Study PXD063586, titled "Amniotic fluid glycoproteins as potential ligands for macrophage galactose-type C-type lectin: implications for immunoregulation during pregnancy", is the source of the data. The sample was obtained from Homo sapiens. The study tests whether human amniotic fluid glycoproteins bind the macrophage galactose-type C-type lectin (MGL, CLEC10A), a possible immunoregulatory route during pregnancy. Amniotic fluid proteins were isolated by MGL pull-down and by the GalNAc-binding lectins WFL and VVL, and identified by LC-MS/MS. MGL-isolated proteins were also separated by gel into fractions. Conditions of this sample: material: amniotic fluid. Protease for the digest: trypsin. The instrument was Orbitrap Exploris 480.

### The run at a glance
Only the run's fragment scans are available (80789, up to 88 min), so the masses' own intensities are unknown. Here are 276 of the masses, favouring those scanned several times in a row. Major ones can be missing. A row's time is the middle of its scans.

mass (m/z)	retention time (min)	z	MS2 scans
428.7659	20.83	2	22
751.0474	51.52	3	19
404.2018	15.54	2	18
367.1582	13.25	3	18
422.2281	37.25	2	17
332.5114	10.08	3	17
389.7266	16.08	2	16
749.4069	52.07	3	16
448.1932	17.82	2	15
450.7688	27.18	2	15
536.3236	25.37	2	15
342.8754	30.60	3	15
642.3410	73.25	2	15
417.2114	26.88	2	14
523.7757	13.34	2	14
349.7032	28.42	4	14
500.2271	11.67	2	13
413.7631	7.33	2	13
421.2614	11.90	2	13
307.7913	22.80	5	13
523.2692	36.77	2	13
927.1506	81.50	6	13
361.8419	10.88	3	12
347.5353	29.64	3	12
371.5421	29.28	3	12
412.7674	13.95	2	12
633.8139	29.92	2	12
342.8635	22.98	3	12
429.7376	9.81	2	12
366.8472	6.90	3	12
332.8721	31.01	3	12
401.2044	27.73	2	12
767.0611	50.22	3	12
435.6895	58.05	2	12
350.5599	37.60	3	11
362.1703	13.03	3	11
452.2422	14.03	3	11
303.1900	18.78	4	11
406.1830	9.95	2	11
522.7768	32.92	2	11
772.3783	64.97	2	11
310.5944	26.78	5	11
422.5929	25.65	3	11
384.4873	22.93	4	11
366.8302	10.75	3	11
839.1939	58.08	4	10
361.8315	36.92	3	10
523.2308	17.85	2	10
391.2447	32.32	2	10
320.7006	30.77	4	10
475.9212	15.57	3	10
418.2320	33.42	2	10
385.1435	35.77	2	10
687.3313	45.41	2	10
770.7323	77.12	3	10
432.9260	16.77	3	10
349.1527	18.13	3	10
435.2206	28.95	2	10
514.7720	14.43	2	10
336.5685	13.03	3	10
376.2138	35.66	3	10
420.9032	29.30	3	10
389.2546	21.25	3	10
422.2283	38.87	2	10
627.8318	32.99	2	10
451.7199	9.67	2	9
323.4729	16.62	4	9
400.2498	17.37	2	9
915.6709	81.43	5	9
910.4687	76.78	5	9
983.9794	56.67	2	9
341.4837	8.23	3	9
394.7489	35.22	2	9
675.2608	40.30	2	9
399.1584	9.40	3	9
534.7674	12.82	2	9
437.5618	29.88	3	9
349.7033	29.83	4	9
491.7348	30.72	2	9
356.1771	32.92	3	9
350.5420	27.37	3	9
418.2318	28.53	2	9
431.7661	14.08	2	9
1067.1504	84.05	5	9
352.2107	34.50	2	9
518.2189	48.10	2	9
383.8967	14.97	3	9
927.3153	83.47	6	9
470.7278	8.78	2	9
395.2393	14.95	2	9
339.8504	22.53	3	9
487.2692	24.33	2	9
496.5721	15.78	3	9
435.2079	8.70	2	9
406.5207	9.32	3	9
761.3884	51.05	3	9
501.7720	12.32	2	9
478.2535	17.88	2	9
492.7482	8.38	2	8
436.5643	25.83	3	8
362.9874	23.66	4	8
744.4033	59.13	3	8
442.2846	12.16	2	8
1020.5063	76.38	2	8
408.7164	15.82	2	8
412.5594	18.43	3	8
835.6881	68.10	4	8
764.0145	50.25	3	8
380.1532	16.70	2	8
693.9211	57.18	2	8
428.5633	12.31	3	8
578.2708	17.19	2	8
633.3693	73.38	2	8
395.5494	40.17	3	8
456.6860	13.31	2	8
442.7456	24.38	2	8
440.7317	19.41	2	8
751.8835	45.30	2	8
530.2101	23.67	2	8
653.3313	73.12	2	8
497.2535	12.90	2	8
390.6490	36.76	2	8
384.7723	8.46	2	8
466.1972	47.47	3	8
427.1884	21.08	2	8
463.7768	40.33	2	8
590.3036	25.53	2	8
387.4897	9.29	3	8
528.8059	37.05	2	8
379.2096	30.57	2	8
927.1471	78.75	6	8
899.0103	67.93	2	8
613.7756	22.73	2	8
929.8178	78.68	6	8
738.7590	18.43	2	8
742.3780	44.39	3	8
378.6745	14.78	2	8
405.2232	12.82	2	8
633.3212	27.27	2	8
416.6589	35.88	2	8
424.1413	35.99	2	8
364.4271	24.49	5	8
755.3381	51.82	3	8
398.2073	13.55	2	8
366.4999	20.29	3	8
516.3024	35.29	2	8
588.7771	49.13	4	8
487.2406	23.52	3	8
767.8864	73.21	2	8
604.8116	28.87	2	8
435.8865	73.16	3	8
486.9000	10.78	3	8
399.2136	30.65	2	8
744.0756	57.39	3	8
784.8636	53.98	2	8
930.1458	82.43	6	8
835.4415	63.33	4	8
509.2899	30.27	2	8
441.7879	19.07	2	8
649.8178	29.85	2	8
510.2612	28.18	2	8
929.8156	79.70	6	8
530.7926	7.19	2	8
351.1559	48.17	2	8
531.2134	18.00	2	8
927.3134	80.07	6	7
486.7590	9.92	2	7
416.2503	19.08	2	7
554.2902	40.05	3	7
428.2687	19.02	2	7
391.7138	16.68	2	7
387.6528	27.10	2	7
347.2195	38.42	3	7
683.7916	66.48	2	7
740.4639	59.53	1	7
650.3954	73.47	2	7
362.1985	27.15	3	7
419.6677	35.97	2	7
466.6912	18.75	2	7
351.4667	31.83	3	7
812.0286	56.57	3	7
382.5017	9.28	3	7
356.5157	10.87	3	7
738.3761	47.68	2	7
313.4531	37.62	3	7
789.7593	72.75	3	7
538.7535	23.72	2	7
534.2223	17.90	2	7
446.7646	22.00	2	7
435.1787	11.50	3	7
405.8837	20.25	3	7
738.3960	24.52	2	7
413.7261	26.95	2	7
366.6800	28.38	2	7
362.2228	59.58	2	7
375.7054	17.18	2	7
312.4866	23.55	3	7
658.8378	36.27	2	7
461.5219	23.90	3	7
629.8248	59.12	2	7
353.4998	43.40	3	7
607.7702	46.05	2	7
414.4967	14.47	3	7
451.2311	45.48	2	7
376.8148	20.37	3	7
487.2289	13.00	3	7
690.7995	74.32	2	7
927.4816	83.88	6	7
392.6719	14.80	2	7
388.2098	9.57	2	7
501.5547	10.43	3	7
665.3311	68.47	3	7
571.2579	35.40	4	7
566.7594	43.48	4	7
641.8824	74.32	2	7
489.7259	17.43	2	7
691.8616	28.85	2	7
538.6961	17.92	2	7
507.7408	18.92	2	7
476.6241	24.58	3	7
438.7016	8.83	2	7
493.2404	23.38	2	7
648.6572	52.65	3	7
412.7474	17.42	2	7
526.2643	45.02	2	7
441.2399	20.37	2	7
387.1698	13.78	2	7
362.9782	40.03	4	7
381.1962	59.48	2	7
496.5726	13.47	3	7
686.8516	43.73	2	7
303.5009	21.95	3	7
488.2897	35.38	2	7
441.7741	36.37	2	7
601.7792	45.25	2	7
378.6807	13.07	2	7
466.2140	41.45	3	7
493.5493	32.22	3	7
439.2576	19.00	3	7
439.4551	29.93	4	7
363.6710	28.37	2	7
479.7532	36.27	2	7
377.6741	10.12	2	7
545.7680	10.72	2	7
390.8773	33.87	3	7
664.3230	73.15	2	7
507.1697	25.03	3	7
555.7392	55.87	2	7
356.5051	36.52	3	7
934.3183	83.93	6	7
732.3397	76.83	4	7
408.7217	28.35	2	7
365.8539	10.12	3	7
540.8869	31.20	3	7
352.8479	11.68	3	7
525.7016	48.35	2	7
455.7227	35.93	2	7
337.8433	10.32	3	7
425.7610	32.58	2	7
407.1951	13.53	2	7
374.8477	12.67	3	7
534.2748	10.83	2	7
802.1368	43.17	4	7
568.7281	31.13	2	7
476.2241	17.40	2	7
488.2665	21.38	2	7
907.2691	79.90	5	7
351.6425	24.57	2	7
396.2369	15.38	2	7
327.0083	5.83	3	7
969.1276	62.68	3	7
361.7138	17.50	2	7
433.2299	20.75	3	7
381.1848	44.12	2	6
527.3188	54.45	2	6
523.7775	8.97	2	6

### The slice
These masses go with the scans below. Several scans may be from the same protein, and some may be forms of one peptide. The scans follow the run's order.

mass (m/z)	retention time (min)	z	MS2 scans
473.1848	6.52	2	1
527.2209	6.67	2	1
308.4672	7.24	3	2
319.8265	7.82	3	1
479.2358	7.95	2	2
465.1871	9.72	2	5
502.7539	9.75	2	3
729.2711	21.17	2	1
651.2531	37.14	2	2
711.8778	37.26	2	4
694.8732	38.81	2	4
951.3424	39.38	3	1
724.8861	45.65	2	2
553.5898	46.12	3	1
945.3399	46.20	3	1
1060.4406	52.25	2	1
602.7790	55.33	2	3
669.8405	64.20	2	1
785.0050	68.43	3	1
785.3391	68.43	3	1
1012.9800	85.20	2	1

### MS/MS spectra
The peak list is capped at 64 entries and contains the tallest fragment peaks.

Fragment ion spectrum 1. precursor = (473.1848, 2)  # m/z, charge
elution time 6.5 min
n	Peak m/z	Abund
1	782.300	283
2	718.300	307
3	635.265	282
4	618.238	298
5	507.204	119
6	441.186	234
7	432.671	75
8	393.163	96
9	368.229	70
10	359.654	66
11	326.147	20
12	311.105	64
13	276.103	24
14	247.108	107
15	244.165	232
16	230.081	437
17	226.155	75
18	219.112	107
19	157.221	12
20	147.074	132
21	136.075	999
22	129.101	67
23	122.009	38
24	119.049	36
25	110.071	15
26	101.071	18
Call: YM[Oxidation]QNC[Methylthio]PK
Assignment confidence: 0.99
From: Mucin-5B (MUC5B, Q9HC84)
Identified fragments:
244.165  y2
393.163  y3
507.204  y4
635.265  y5
782.300  y6
311.105  b2
129.101  y1-H2O
226.155  y2-H2O
618.238  y5-NH3
718.300  y6-CH4SO
247.108  b2-CH4SO
441.186  p-CH4SO^2
276.103  internal-M[Oxidation]Q
101.071  immonium Q
136.075  immonium Y

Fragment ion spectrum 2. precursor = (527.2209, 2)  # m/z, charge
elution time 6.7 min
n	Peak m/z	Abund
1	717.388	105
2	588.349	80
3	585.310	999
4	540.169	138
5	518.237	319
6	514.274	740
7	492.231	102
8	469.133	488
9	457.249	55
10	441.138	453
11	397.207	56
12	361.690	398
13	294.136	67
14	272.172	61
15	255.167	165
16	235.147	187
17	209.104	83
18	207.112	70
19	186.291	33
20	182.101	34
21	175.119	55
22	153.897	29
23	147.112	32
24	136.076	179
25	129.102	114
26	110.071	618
Call: [Gln->pyro-Glu]-QC[Methylthio]AHAGGQPR
Assignment confidence: 0.99
From: Mucin-5B (MUC5B, Q9HC84)
Identified fragments:
175.119  y1
272.172  y2
457.249  y4
514.274  y5
585.310  y6
361.690  y7^2
397.207  y8^2
469.133  b4
540.169  b5
441.138  a4
209.104  internal-AH
110.071  immonium H

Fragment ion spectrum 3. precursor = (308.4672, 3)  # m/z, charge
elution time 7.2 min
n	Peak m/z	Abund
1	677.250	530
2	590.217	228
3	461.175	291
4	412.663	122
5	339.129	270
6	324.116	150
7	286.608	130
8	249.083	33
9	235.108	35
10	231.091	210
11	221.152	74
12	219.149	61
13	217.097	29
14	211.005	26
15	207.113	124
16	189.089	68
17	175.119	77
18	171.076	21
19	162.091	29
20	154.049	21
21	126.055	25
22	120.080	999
Call: VFSEHC[Methylthio]R
Assignment confidence: 0.99
From: Mucin-5B (MUC5B, Q9HC84)
Identified fragments:
175.119  y1
324.116  y2
461.175  y3
231.091  y3^2
590.217  y4
677.250  y5
339.129  y5^2
412.663  y6^2
154.049  y2-NH3^2
286.608  y4-H2O^2
219.149  a2
207.113  internal-FS-CO
217.097  internal-FS-H2O
235.108  internal-FS
120.080  immonium F

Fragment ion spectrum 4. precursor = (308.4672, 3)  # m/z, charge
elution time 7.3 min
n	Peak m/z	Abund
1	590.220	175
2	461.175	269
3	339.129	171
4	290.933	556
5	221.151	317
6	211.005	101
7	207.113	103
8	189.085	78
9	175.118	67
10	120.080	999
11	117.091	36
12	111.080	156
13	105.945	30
Same precursor as scan 3 and at about the same time. Recurring here: that scan's y1, y3, y4 and y5^2.
Call: VFSEHC[Methylthio]R
Assignment confidence: 0.99
From: Mucin-5B (MUC5B, Q9HC84)
Identified fragments:
175.118  y1
461.175  y3
590.220  y4
339.129  y5^2
120.080  immonium F

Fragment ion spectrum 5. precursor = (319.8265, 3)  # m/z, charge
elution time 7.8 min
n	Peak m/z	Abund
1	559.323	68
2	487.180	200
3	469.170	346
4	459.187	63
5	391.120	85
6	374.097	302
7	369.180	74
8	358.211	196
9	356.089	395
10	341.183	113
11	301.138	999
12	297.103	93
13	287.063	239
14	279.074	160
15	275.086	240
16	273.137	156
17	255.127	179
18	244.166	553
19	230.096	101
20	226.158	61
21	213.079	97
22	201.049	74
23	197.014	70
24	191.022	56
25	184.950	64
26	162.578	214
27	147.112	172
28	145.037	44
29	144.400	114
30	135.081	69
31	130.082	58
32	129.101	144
Call: C[Methylthio]HSIINPK
Assignment confidence: 0.99
From: Mucin-5B (MUC5B, Q9HC84)
Identified fragments:
147.112  y1
244.166  y2
358.211  y3
287.063  b2
374.097  b3
487.180  b4
129.101  y1-H2O
226.158  y2-H2O
341.183  y3-NH3
356.089  b3-H2O
469.170  b4-H2O
459.187  a4

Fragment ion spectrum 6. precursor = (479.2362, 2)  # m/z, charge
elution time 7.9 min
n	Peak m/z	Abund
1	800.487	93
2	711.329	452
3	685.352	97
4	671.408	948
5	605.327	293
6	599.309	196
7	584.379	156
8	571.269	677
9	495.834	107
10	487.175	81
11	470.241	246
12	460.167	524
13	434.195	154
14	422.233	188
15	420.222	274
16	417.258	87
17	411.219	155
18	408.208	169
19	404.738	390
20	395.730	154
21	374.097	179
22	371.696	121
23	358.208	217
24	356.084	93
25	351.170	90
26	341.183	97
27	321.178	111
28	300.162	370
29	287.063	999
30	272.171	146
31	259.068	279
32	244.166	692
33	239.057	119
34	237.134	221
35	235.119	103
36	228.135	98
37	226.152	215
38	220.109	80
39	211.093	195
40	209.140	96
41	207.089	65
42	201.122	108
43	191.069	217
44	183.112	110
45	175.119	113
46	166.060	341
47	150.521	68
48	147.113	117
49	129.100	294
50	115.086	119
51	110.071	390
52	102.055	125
The same neutral mass as scan 5, at another charge and at about the same time. Recurring here: that scan's b2, b3, b4, y1, y2 and y3.
Call: C[Methylthio]HSIINPK
Assignment confidence: 0.99
From: Mucin-5B (MUC5B, Q9HC84)
Identified fragments:
147.113  y1
244.166  y2
358.208  y3
584.379  y5
671.408  y6
404.738  y7^2
287.063  b2
374.097  b3
487.175  b4
341.183  y3-NH3
395.730  y7-H2O^2
356.084  b3-H2O
259.068  a2
110.071  immonium H

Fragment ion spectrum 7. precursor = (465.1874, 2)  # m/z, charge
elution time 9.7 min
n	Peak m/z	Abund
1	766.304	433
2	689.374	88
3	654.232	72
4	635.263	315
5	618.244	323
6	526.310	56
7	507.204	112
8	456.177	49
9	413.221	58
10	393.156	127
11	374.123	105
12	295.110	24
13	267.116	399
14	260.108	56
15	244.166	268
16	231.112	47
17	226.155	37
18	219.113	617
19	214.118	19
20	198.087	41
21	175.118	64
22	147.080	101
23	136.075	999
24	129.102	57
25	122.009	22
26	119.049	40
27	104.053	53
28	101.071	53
Relative to scan 1, this peptide measures about 15.99 Da lighter. The peaks in common include that scan's y2, y4 and y5. Shifted by that mass: that scan's b2 to 295.110, y6 to 766.304.
Call: YMQNC[Methylthio]PK
Assignment confidence: 0.99
From: Mucin-5B (MUC5B, Q9HC84)
Identified fragments:
244.166  y2
507.204  y4
635.263  y5
766.304  y6
295.110  b2
129.102  y1-H2O
226.155  y2-H2O
267.116  a2
456.177  p-H2O^2
260.108  internal-MQ
101.071  immonium Q
104.053  immonium M
136.075  immonium Y

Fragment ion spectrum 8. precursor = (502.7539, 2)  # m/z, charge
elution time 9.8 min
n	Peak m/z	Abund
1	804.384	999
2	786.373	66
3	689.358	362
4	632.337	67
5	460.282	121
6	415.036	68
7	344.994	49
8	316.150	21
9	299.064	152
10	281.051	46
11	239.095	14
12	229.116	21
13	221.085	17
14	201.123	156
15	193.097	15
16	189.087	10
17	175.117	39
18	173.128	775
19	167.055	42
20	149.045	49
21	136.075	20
Call: SLDGGDTAIR
Assignment confidence: 0.99
From: Mucin-5B (MUC5B, Q9HC84)
Identified fragments:
175.117  y1
632.337  y6
689.358  y7
804.384  y8
201.123  b2
316.150  b3
786.373  y8-H2O
173.128  a2
229.116  internal-LD

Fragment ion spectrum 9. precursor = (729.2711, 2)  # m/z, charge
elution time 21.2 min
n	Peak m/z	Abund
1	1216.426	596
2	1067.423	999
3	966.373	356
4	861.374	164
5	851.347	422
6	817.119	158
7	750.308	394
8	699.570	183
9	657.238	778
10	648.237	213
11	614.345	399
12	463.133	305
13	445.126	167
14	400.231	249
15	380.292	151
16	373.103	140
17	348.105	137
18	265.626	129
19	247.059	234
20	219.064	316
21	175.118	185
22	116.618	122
Call: GSPC[Methylthio]TDTC[Methylthio]SNPQR
Assignment confidence: 0.99
From: Mucin-5B (MUC5B, Q9HC84)
Identified fragments:
175.118  y1
400.231  y3
750.308  y6
851.347  y7
966.373  y8
1067.423  y9
1216.426  y10
657.238  y11^2
648.237  y11-H2O^2
373.103  b4-H2O
219.064  internal-PC[Methylthio]-CO
247.059  internal-PC[Methylthio]
348.105  internal-PC[Methylthio]T
463.133  internal-PC[Methylthio]TD

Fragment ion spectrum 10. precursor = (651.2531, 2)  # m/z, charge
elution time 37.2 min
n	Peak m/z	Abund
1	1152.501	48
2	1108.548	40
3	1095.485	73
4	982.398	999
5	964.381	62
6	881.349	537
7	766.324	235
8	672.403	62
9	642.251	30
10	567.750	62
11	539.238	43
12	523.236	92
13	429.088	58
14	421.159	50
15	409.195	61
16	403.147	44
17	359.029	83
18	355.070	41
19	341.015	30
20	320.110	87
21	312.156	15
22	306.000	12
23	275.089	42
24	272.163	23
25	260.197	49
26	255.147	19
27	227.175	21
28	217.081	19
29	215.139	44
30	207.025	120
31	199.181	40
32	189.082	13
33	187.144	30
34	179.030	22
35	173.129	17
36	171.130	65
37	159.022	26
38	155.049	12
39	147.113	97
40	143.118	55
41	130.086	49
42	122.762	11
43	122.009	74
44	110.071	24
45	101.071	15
Call: C[Methylthio]GLTDNENC[Methylthio]LK
Assignment confidence: 0.99
From: Mucin-5B (MUC5B, Q9HC84)
Identified fragments:
147.113  y1
260.197  y2
409.195  y3
523.236  y4
766.324  y6
881.349  y7
982.398  y8
1095.485  y9
1152.501  y10
207.025  b2
320.110  b3
421.159  b4
130.086  y1-NH3
964.381  y8-H2O
539.238  y9-H2O^2
567.750  y10-H2O^2
403.147  b4-H2O
122.009  a1
179.030  a2
642.251  p-H2O^2
187.144  internal-LT-CO
215.139  internal-LT
217.081  internal-TD

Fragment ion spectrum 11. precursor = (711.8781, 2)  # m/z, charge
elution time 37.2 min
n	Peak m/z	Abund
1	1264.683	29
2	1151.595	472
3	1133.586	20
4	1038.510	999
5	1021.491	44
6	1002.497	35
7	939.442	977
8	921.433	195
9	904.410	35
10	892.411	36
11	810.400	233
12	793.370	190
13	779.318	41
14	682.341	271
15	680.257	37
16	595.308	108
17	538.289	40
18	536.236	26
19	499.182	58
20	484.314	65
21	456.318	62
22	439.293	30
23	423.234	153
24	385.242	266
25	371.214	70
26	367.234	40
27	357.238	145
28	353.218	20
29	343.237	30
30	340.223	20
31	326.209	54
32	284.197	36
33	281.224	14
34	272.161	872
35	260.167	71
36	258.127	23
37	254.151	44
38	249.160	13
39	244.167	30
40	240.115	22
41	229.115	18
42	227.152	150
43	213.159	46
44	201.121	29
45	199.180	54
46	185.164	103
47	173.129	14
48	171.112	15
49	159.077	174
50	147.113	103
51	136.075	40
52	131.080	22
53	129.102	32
Call: TGLLVEQSGDYIK
Assignment confidence: 0.99
From: Mucin-5B (MUC5B, Q9HC84)
Identified fragments:
147.113  y1
538.289  y4
595.308  y5
682.341  y6
810.400  y7
939.442  y8
1038.510  y9
1151.595  y10
1264.683  y11
159.077  b2
272.161  b3
385.242  b4
484.314  b5
129.102  y1-H2O
793.370  y7-NH3
921.433  y8-H2O
1021.491  y9-NH3
1133.586  y10-H2O
254.151  b3-H2O
367.234  b4-H2O
131.080  a2
244.167  a3
456.318  a5
171.112  internal-GL
185.164  internal-LV-CO
213.159  internal-LV
284.197  internal-GLL
136.075  immonium Y

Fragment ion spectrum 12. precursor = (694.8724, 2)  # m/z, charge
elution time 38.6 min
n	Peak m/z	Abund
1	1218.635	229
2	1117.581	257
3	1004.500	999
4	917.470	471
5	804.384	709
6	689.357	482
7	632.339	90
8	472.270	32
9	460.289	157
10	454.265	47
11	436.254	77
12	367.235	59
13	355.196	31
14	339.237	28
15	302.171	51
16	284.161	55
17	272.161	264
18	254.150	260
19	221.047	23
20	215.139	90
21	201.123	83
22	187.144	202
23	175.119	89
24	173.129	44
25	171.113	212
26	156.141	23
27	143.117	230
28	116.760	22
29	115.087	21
Against scan 8, this peptide measures about 384.24 Da heavier. Recurring here: that scan's y1, y6, y7 and y8.
Call: AVTLSLDGGDTAIR
Assignment confidence: 0.99
From: Mucin-5B (MUC5B, Q9HC84)
Identified fragments:
175.119  y1
460.289  y4
632.339  y6
689.357  y7
804.384  y8
917.470  y9
1004.500  y10
1117.581  y11
1218.635  y12
171.113  b2
272.161  b3
254.150  b3-H2O
367.235  b4-H2O
454.265  b5-H2O
143.117  a2
173.129  internal-VT-CO
187.144  internal-TL-CO
201.123  internal-VT
215.139  internal-TL
284.161  internal-TLS-H2O
302.171  internal-TLS

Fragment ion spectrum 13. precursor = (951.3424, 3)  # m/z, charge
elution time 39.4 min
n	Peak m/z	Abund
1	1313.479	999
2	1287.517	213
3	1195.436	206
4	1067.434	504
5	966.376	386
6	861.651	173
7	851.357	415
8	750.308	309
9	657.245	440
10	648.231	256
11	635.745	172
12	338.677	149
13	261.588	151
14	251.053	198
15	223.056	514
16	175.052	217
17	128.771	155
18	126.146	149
Call: TC[Methylthio]PLNM[Oxidation]QHQEC[Methylthio]GSPC[Methylthio]TDTC[Methylthio]SNPQR picked at isotope +2
Assignment confidence: 0.90
From: Mucin-5B (MUC5B, Q9HC84)
Identified fragments:
750.308  y6
851.357  y7
966.376  y8
1067.434  y9
1313.479  y11
657.245  y11^2
1195.436  y20^2
251.053  b2
223.056  a2

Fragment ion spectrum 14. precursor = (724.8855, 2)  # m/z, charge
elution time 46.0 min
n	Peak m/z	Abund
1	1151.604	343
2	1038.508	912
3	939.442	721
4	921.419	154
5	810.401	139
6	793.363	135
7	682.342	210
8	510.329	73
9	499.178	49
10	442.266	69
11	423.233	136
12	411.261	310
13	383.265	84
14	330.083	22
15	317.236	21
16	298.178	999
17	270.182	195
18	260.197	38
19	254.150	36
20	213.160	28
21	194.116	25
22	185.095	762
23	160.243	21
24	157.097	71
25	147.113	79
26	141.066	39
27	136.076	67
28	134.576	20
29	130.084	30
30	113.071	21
Compared with scan 11, this peptide measures about 26.01 Da heavier. Shared peaks include scan 11's y1, y6, y7, y8, y9 and y10. Moved by the same mass: scan 11's b3 to 298.178, b4 to 411.261, b5 to 510.329.
Call: [Delta:H(2)C(2)]-TGLLVEQSGDYIK
Assignment confidence: 0.85
From: Mucin-5B (MUC5B, Q9HC84)
Identified fragments:
147.113  y1
260.197  y2
682.342  y6
810.401  y7
939.442  y8
1038.508  y9
1151.604  y10
298.178  b3
411.261  b4
510.329  b5
130.084  y1-NH3
157.097  a2
270.182  a3
383.265  a4
213.160  internal-LV
136.076  immonium Y

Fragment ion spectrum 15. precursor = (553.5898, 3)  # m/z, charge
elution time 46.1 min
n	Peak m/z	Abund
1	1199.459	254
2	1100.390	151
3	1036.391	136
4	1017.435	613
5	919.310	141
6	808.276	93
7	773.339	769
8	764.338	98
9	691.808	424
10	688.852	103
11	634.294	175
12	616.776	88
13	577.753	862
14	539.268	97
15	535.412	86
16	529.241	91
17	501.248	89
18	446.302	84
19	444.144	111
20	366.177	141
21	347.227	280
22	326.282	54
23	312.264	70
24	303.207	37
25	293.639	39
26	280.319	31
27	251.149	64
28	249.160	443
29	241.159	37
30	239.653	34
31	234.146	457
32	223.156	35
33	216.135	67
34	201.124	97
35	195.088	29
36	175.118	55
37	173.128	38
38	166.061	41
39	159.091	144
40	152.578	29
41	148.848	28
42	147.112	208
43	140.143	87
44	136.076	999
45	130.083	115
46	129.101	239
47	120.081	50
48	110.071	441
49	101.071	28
Call: LYDLHGDC[Methylthio]SYVLSK
Assignment confidence: 0.99
From: Mucin-5B (MUC5B, Q9HC84)
Identified fragments:
147.112  y1
234.146  y2
347.227  y3
446.302  y4
1017.435  y9
577.753  y10^2
634.294  y11^2
691.808  y12^2
773.339  y13^2
129.101  y1-H2O
216.135  y2-H2O
764.338  y13-H2O^2
249.160  a2
173.128  internal-LS-CO
195.088  internal-HG
201.124  internal-LS
223.156  internal-LH-CO
251.149  internal-LH
366.177  internal-DLH
529.241  internal-YDLH
110.071  immonium H
136.076  immonium Y

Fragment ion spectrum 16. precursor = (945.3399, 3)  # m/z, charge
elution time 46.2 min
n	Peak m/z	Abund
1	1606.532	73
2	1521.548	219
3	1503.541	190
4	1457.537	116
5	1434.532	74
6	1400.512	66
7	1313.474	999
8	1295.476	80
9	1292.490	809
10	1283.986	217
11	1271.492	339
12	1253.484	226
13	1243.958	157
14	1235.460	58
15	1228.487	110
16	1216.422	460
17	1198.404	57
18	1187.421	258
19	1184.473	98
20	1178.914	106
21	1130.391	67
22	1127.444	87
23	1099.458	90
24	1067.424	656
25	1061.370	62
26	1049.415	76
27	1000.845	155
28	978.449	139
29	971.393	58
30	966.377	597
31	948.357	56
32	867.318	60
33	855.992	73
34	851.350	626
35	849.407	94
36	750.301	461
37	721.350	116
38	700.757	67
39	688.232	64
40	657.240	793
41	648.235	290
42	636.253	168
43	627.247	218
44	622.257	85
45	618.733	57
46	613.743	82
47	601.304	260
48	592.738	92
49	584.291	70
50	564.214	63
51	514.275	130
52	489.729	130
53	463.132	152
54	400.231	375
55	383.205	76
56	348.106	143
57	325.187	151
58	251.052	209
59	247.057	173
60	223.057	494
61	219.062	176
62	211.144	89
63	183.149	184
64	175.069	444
Relative to scan 9, this peptide measures about 1376.47 Da heavier. Shared peaks include that scan's y3, y6, y7, y8, y9, y10 and y11^2.
Call: TC[Methylthio]PLNMQHQEC[Methylthio]GSPC[Methylthio]TDTC[Methylthio]SNPQR
Assignment confidence: 0.99
From: Mucin-5B (MUC5B, Q9HC84)
Identified fragments:
400.231  y3
514.275  y4
601.304  y5
750.301  y6
851.350  y7
966.377  y8
1067.424  y9
1216.422  y10
1313.474  y11
657.240  y11^2
1400.512  y12
700.757  y12^2
1457.537  y13
1606.532  y14
1000.845  y17^2
1130.391  y19^2
1187.421  y20^2
1243.958  y21^2
1292.490  y22^2
251.052  b2
348.106  b3
971.393  b8
1099.458  b9
1228.487  b10
1521.548  b13
383.205  y3-NH3
948.357  y8-H2O
1049.415  y9-H2O
1198.404  y10-H2O
1295.476  y11-H2O
648.235  y11-H2O^2
1178.914  y20-NH3^2
1235.460  y21-NH3^2
1283.986  y22-NH3^2
1503.541  b13-H2O
223.057  a2
183.149  internal-PL-CO
211.144  internal-PL
219.062  internal-C[Methylthio]P-CO
247.057  internal-C[Methylthio]P
325.187  internal-PLN
463.132  internal-PC[Methylthio]TD
584.291  internal-PLNMQ
721.350  internal-PLNMQH

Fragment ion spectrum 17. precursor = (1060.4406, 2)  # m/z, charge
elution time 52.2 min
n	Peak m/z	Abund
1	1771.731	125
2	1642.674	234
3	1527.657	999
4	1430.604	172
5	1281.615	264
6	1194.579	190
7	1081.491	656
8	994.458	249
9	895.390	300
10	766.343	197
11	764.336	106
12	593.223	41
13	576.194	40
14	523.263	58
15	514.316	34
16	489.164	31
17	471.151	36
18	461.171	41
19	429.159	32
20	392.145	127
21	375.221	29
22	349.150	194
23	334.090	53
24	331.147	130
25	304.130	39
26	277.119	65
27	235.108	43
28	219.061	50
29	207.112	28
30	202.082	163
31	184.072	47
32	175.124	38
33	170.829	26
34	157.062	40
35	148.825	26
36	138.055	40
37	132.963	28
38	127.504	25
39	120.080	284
Call: NSFEDPC[Methylthio]SLSVENENYAR
Assignment confidence: 0.99
From: Mucin-5B (MUC5B, Q9HC84)
Identified fragments:
523.263  y4
766.343  y6
895.390  y7
994.458  y8
1081.491  y9
1194.579  y10
1281.615  y11
1430.604  y12
1527.657  y13
764.336  y13^2
1642.674  y14
1771.731  y15
202.082  b2
349.150  b3
593.223  b5
184.072  b2-H2O
461.171  b4-NH3
576.194  b5-NH3
207.112  internal-SF-CO
235.108  internal-SF
277.119  internal-FE
334.090  internal-PC[Methylthio]S
392.145  internal-FED
120.080  immonium F

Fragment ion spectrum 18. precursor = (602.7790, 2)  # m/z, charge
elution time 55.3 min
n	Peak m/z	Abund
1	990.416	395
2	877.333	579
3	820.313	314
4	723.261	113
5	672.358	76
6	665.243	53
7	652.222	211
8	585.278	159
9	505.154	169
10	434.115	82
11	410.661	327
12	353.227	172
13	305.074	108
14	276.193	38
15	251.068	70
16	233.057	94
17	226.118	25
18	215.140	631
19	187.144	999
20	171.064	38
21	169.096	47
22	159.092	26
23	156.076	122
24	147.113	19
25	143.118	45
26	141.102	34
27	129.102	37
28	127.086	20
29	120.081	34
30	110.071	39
Call: TLLGPAFAEC[Methylthio]H
Assignment confidence: 0.99
From: Mucin-5B (MUC5B, Q9HC84)
Identified fragments:
156.076  y1
305.074  y2
434.115  y3
505.154  y4
652.222  y5
723.261  y6
820.313  y7
410.661  y7^2
877.333  y8
990.416  y9
215.140  b2
187.144  a2
141.102  internal-PA-CO
169.096  internal-PA
226.118  internal-GPA
665.243  internal-PAFAEC[Methylthio]
110.071  immonium H
120.081  immonium F

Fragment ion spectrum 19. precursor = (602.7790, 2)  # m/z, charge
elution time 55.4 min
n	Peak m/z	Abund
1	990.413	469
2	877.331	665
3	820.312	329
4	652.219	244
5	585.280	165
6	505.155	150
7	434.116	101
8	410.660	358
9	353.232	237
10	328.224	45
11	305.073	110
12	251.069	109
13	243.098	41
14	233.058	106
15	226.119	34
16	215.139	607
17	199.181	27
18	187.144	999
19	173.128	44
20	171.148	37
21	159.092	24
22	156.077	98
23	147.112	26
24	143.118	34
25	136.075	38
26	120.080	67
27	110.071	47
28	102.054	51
The same precursor as scan 18 and at about the same time. The peaks in common include that scan's y2, y3, y4, y5, y7, y7^2, y8 and y9.
Call: TLLGPAFAEC[Methylthio]H
Assignment confidence: 0.99
From: Mucin-5B (MUC5B, Q9HC84)
Identified fragments:
156.077  y1
305.073  y2
434.116  y3
505.155  y4
652.219  y5
820.312  y7
410.660  y7^2
877.331  y8
990.413  y9
215.139  b2
328.224  b3
187.144  a2
226.119  internal-GPA
102.054  immonium E
110.071  immonium H
120.080  immonium F

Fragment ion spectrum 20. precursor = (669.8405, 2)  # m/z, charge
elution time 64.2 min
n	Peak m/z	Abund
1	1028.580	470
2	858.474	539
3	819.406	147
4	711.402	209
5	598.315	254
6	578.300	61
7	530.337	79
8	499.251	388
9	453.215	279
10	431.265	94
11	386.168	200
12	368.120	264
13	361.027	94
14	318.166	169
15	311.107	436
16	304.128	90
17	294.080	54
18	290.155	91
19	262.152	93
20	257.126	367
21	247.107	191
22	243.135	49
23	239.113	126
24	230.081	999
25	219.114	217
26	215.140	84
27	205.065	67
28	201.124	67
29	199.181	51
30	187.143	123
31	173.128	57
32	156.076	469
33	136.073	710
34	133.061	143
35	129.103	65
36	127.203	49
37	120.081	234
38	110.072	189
Call: YM[Oxidation]GIFLVIETH
Assignment confidence: 0.99
From: Mucin-5B (MUC5B, Q9HC84)
Identified fragments:
156.076  y1
257.126  y2
386.168  y3
499.251  y4
598.315  y5
711.402  y6
858.474  y7
1028.580  y9
311.107  b2
239.113  y2-H2O
247.107  b2-CH4SO
304.128  b3-CH4SO
205.065  internal-M[Oxidation]G
215.140  internal-IE-CO
243.135  internal-IE
431.265  internal-GIFL
110.072  immonium H
120.081  immonium F

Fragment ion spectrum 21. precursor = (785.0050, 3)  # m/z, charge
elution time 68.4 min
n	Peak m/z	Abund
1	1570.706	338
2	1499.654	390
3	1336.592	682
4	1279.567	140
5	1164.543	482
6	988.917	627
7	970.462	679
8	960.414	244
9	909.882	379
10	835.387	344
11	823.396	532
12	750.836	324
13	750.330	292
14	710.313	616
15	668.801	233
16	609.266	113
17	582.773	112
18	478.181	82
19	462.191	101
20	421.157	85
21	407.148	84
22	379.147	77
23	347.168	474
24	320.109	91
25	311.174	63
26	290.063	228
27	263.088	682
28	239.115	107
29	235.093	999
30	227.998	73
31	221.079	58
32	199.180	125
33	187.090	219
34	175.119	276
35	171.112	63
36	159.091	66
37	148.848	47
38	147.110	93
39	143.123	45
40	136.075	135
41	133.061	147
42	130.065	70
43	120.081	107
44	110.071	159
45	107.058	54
Call: LC[Methylthio]LGTC[Methylthio]VAYGDGHFITFDGDR picked at isotope +1
Assignment confidence: 0.99
From: Mucin-5B (MUC5B, Q9HC84)
Identified fragments:
175.119  y1
347.168  y3
462.191  y4
609.266  y5
710.313  y6
823.396  y7
970.462  y8
1164.543  y10
582.773  y10^2
1279.567  y11
1336.592  y12
668.801  y12^2
1499.654  y13
750.330  y13^2
1570.706  y14
835.387  y15^2
909.882  y16^2
960.414  y17^2
988.917  y18^2
263.088  b2
235.093  a2
171.112  internal-LG
320.109  internal-C[Methylthio]LG
421.157  internal-C[Methylthio]LGT
110.071  immonium H
120.081  immonium F
136.075  immonium Y
750.836  y13^2 13C

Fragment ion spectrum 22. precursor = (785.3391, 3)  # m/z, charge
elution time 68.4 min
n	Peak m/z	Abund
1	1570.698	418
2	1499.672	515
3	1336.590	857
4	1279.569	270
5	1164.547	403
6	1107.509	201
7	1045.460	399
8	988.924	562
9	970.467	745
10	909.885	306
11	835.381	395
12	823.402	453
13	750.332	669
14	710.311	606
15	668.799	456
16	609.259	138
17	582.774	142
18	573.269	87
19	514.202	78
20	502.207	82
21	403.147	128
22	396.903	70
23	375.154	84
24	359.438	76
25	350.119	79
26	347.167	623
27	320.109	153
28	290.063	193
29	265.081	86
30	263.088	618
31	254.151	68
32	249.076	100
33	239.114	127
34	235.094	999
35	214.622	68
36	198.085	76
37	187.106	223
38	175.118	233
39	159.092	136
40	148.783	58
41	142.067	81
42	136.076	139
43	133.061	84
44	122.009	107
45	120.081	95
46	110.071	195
Call: LC[Methylthio]LGTC[Methylthio]VAYGDGHFITFDGDR picked at isotope +2
Assignment confidence: 0.99
From: Mucin-5B (MUC5B, Q9HC84)
Identified fragments:
175.118  y1
347.167  y3
609.259  y5
710.311  y6
823.402  y7
970.467  y8
1107.509  y9
1164.547  y10
582.774  y10^2
1279.569  y11
1336.590  y12
668.799  y12^2
1499.672  y13
750.332  y13^2
1570.698  y14
835.381  y15^2
909.885  y16^2
988.924  y18^2
1045.460  y19^2
263.088  b2
235.094  a2
320.109  internal-C[Methylthio]LG
350.119  internal-TC[Methylthio]V
110.071  immonium H
120.081  immonium F
136.076  immonium Y

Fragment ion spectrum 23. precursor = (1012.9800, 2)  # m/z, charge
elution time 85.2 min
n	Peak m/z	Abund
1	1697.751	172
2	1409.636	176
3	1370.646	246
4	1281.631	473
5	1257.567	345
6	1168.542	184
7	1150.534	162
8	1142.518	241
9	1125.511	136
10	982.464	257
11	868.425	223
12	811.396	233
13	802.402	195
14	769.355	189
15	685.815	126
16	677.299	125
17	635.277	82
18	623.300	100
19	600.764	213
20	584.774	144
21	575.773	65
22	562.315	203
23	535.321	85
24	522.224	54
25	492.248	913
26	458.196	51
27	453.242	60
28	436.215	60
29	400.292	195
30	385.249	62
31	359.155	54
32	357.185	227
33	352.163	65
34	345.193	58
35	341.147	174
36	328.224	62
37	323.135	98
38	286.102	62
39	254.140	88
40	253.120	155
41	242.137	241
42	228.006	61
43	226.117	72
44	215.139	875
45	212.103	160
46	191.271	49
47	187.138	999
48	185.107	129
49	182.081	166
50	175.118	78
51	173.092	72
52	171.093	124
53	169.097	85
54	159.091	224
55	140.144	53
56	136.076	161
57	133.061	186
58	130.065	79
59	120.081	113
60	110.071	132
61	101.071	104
Compared with scan 19, the neutral mass is about 820.40 Da heavier. Recurring here: that scan's b2 and b3. Shifted by that mass: scan 19's y8 to 1697.751 (y16 here).
Call: TLLGPAFAEC[Methylthio]HALVDSTAY
Assignment confidence: 0.80
From: Mucin-5B (MUC5B, Q9HC84), if the peptide is right
Identified fragments:
182.081  y1
253.120  y2
1697.751  y16
215.139  b2
328.224  b3
385.249  b4
1257.567  b12
1370.646  b13
535.321  b6-H2O
1168.542  b11-H2O
584.774  b11-H2O^2
226.117  internal-GPA
110.071  immonium H
120.081  immonium F
136.076  immonium Y

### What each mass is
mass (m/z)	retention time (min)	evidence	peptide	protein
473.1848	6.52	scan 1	YM[Oxidation]QNC[Methylthio]PK	MUC5B
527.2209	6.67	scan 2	[Gln->pyro-Glu]-QC[Methylthio]AHAGGQPR	MUC5B
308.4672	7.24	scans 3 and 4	VFSEHC[Methylthio]R	MUC5B
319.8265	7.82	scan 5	C[Methylthio]HSIINPK	MUC5B
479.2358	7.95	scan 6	C[Methylthio]HSIINPK	MUC5B
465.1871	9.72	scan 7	YMQNC[Methylthio]PK	MUC5B
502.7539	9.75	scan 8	SLDGGDTAIR	MUC5B
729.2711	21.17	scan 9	GSPC[Methylthio]TDTC[Methylthio]SNPQR	MUC5B
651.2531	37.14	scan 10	C[Methylthio]GLTDNENC[Methylthio]LK	MUC5B
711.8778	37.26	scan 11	TGLLVEQSGDYIK	MUC5B
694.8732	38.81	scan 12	AVTLSLDGGDTAIR	MUC5B
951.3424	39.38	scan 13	TC[Methylthio]PLNM[Oxidation]QHQEC[Methylthio]GSPC[Methylthio]TDTC[Methylthio]SNPQR picked at isotope +2	MUC5B
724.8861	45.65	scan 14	[Delta:H(2)C(2)]-TGLLVEQSGDYIK	MUC5B
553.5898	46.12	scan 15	LYDLHGDC[Methylthio]SYVLSK	MUC5B
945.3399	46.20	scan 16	TC[Methylthio]PLNMQHQEC[Methylthio]GSPC[Methylthio]TDTC[Methylthio]SNPQR	MUC5B
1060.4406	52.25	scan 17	NSFEDPC[Methylthio]SLSVENENYAR	MUC5B
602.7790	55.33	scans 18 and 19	TLLGPAFAEC[Methylthio]H	MUC5B
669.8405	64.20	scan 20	YM[Oxidation]GIFLVIETH	MUC5B
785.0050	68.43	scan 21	LC[Methylthio]LGTC[Methylthio]VAYGDGHFITFDGDR picked at isotope +1	MUC5B
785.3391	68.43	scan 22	LC[Methylthio]LGTC[Methylthio]VAYGDGHFITFDGDR picked at isotope +2	MUC5B
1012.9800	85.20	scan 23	TLLGPAFAEC[Methylthio]HALVDSTAY (uncertain)	MUC5B, if the peptide is right

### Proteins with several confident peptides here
- Scans 1, 2, 3, 4, 5, 6, 7, 8, 9, 10, 11, 12, 13, 14, 15, 16, 17, 18, 19, 20, 21 and 22: 15 peptides of Mucin-5B (MUC5B, Q9HC84). These scans cover residues 102-108, 162-174, 265-275, 308-317, 328-351, 440-453, 469-493, 602-619, 635-642, 691-697, 890-910 and 988-998 of its 5762 residues. Scan 23 may belong here too.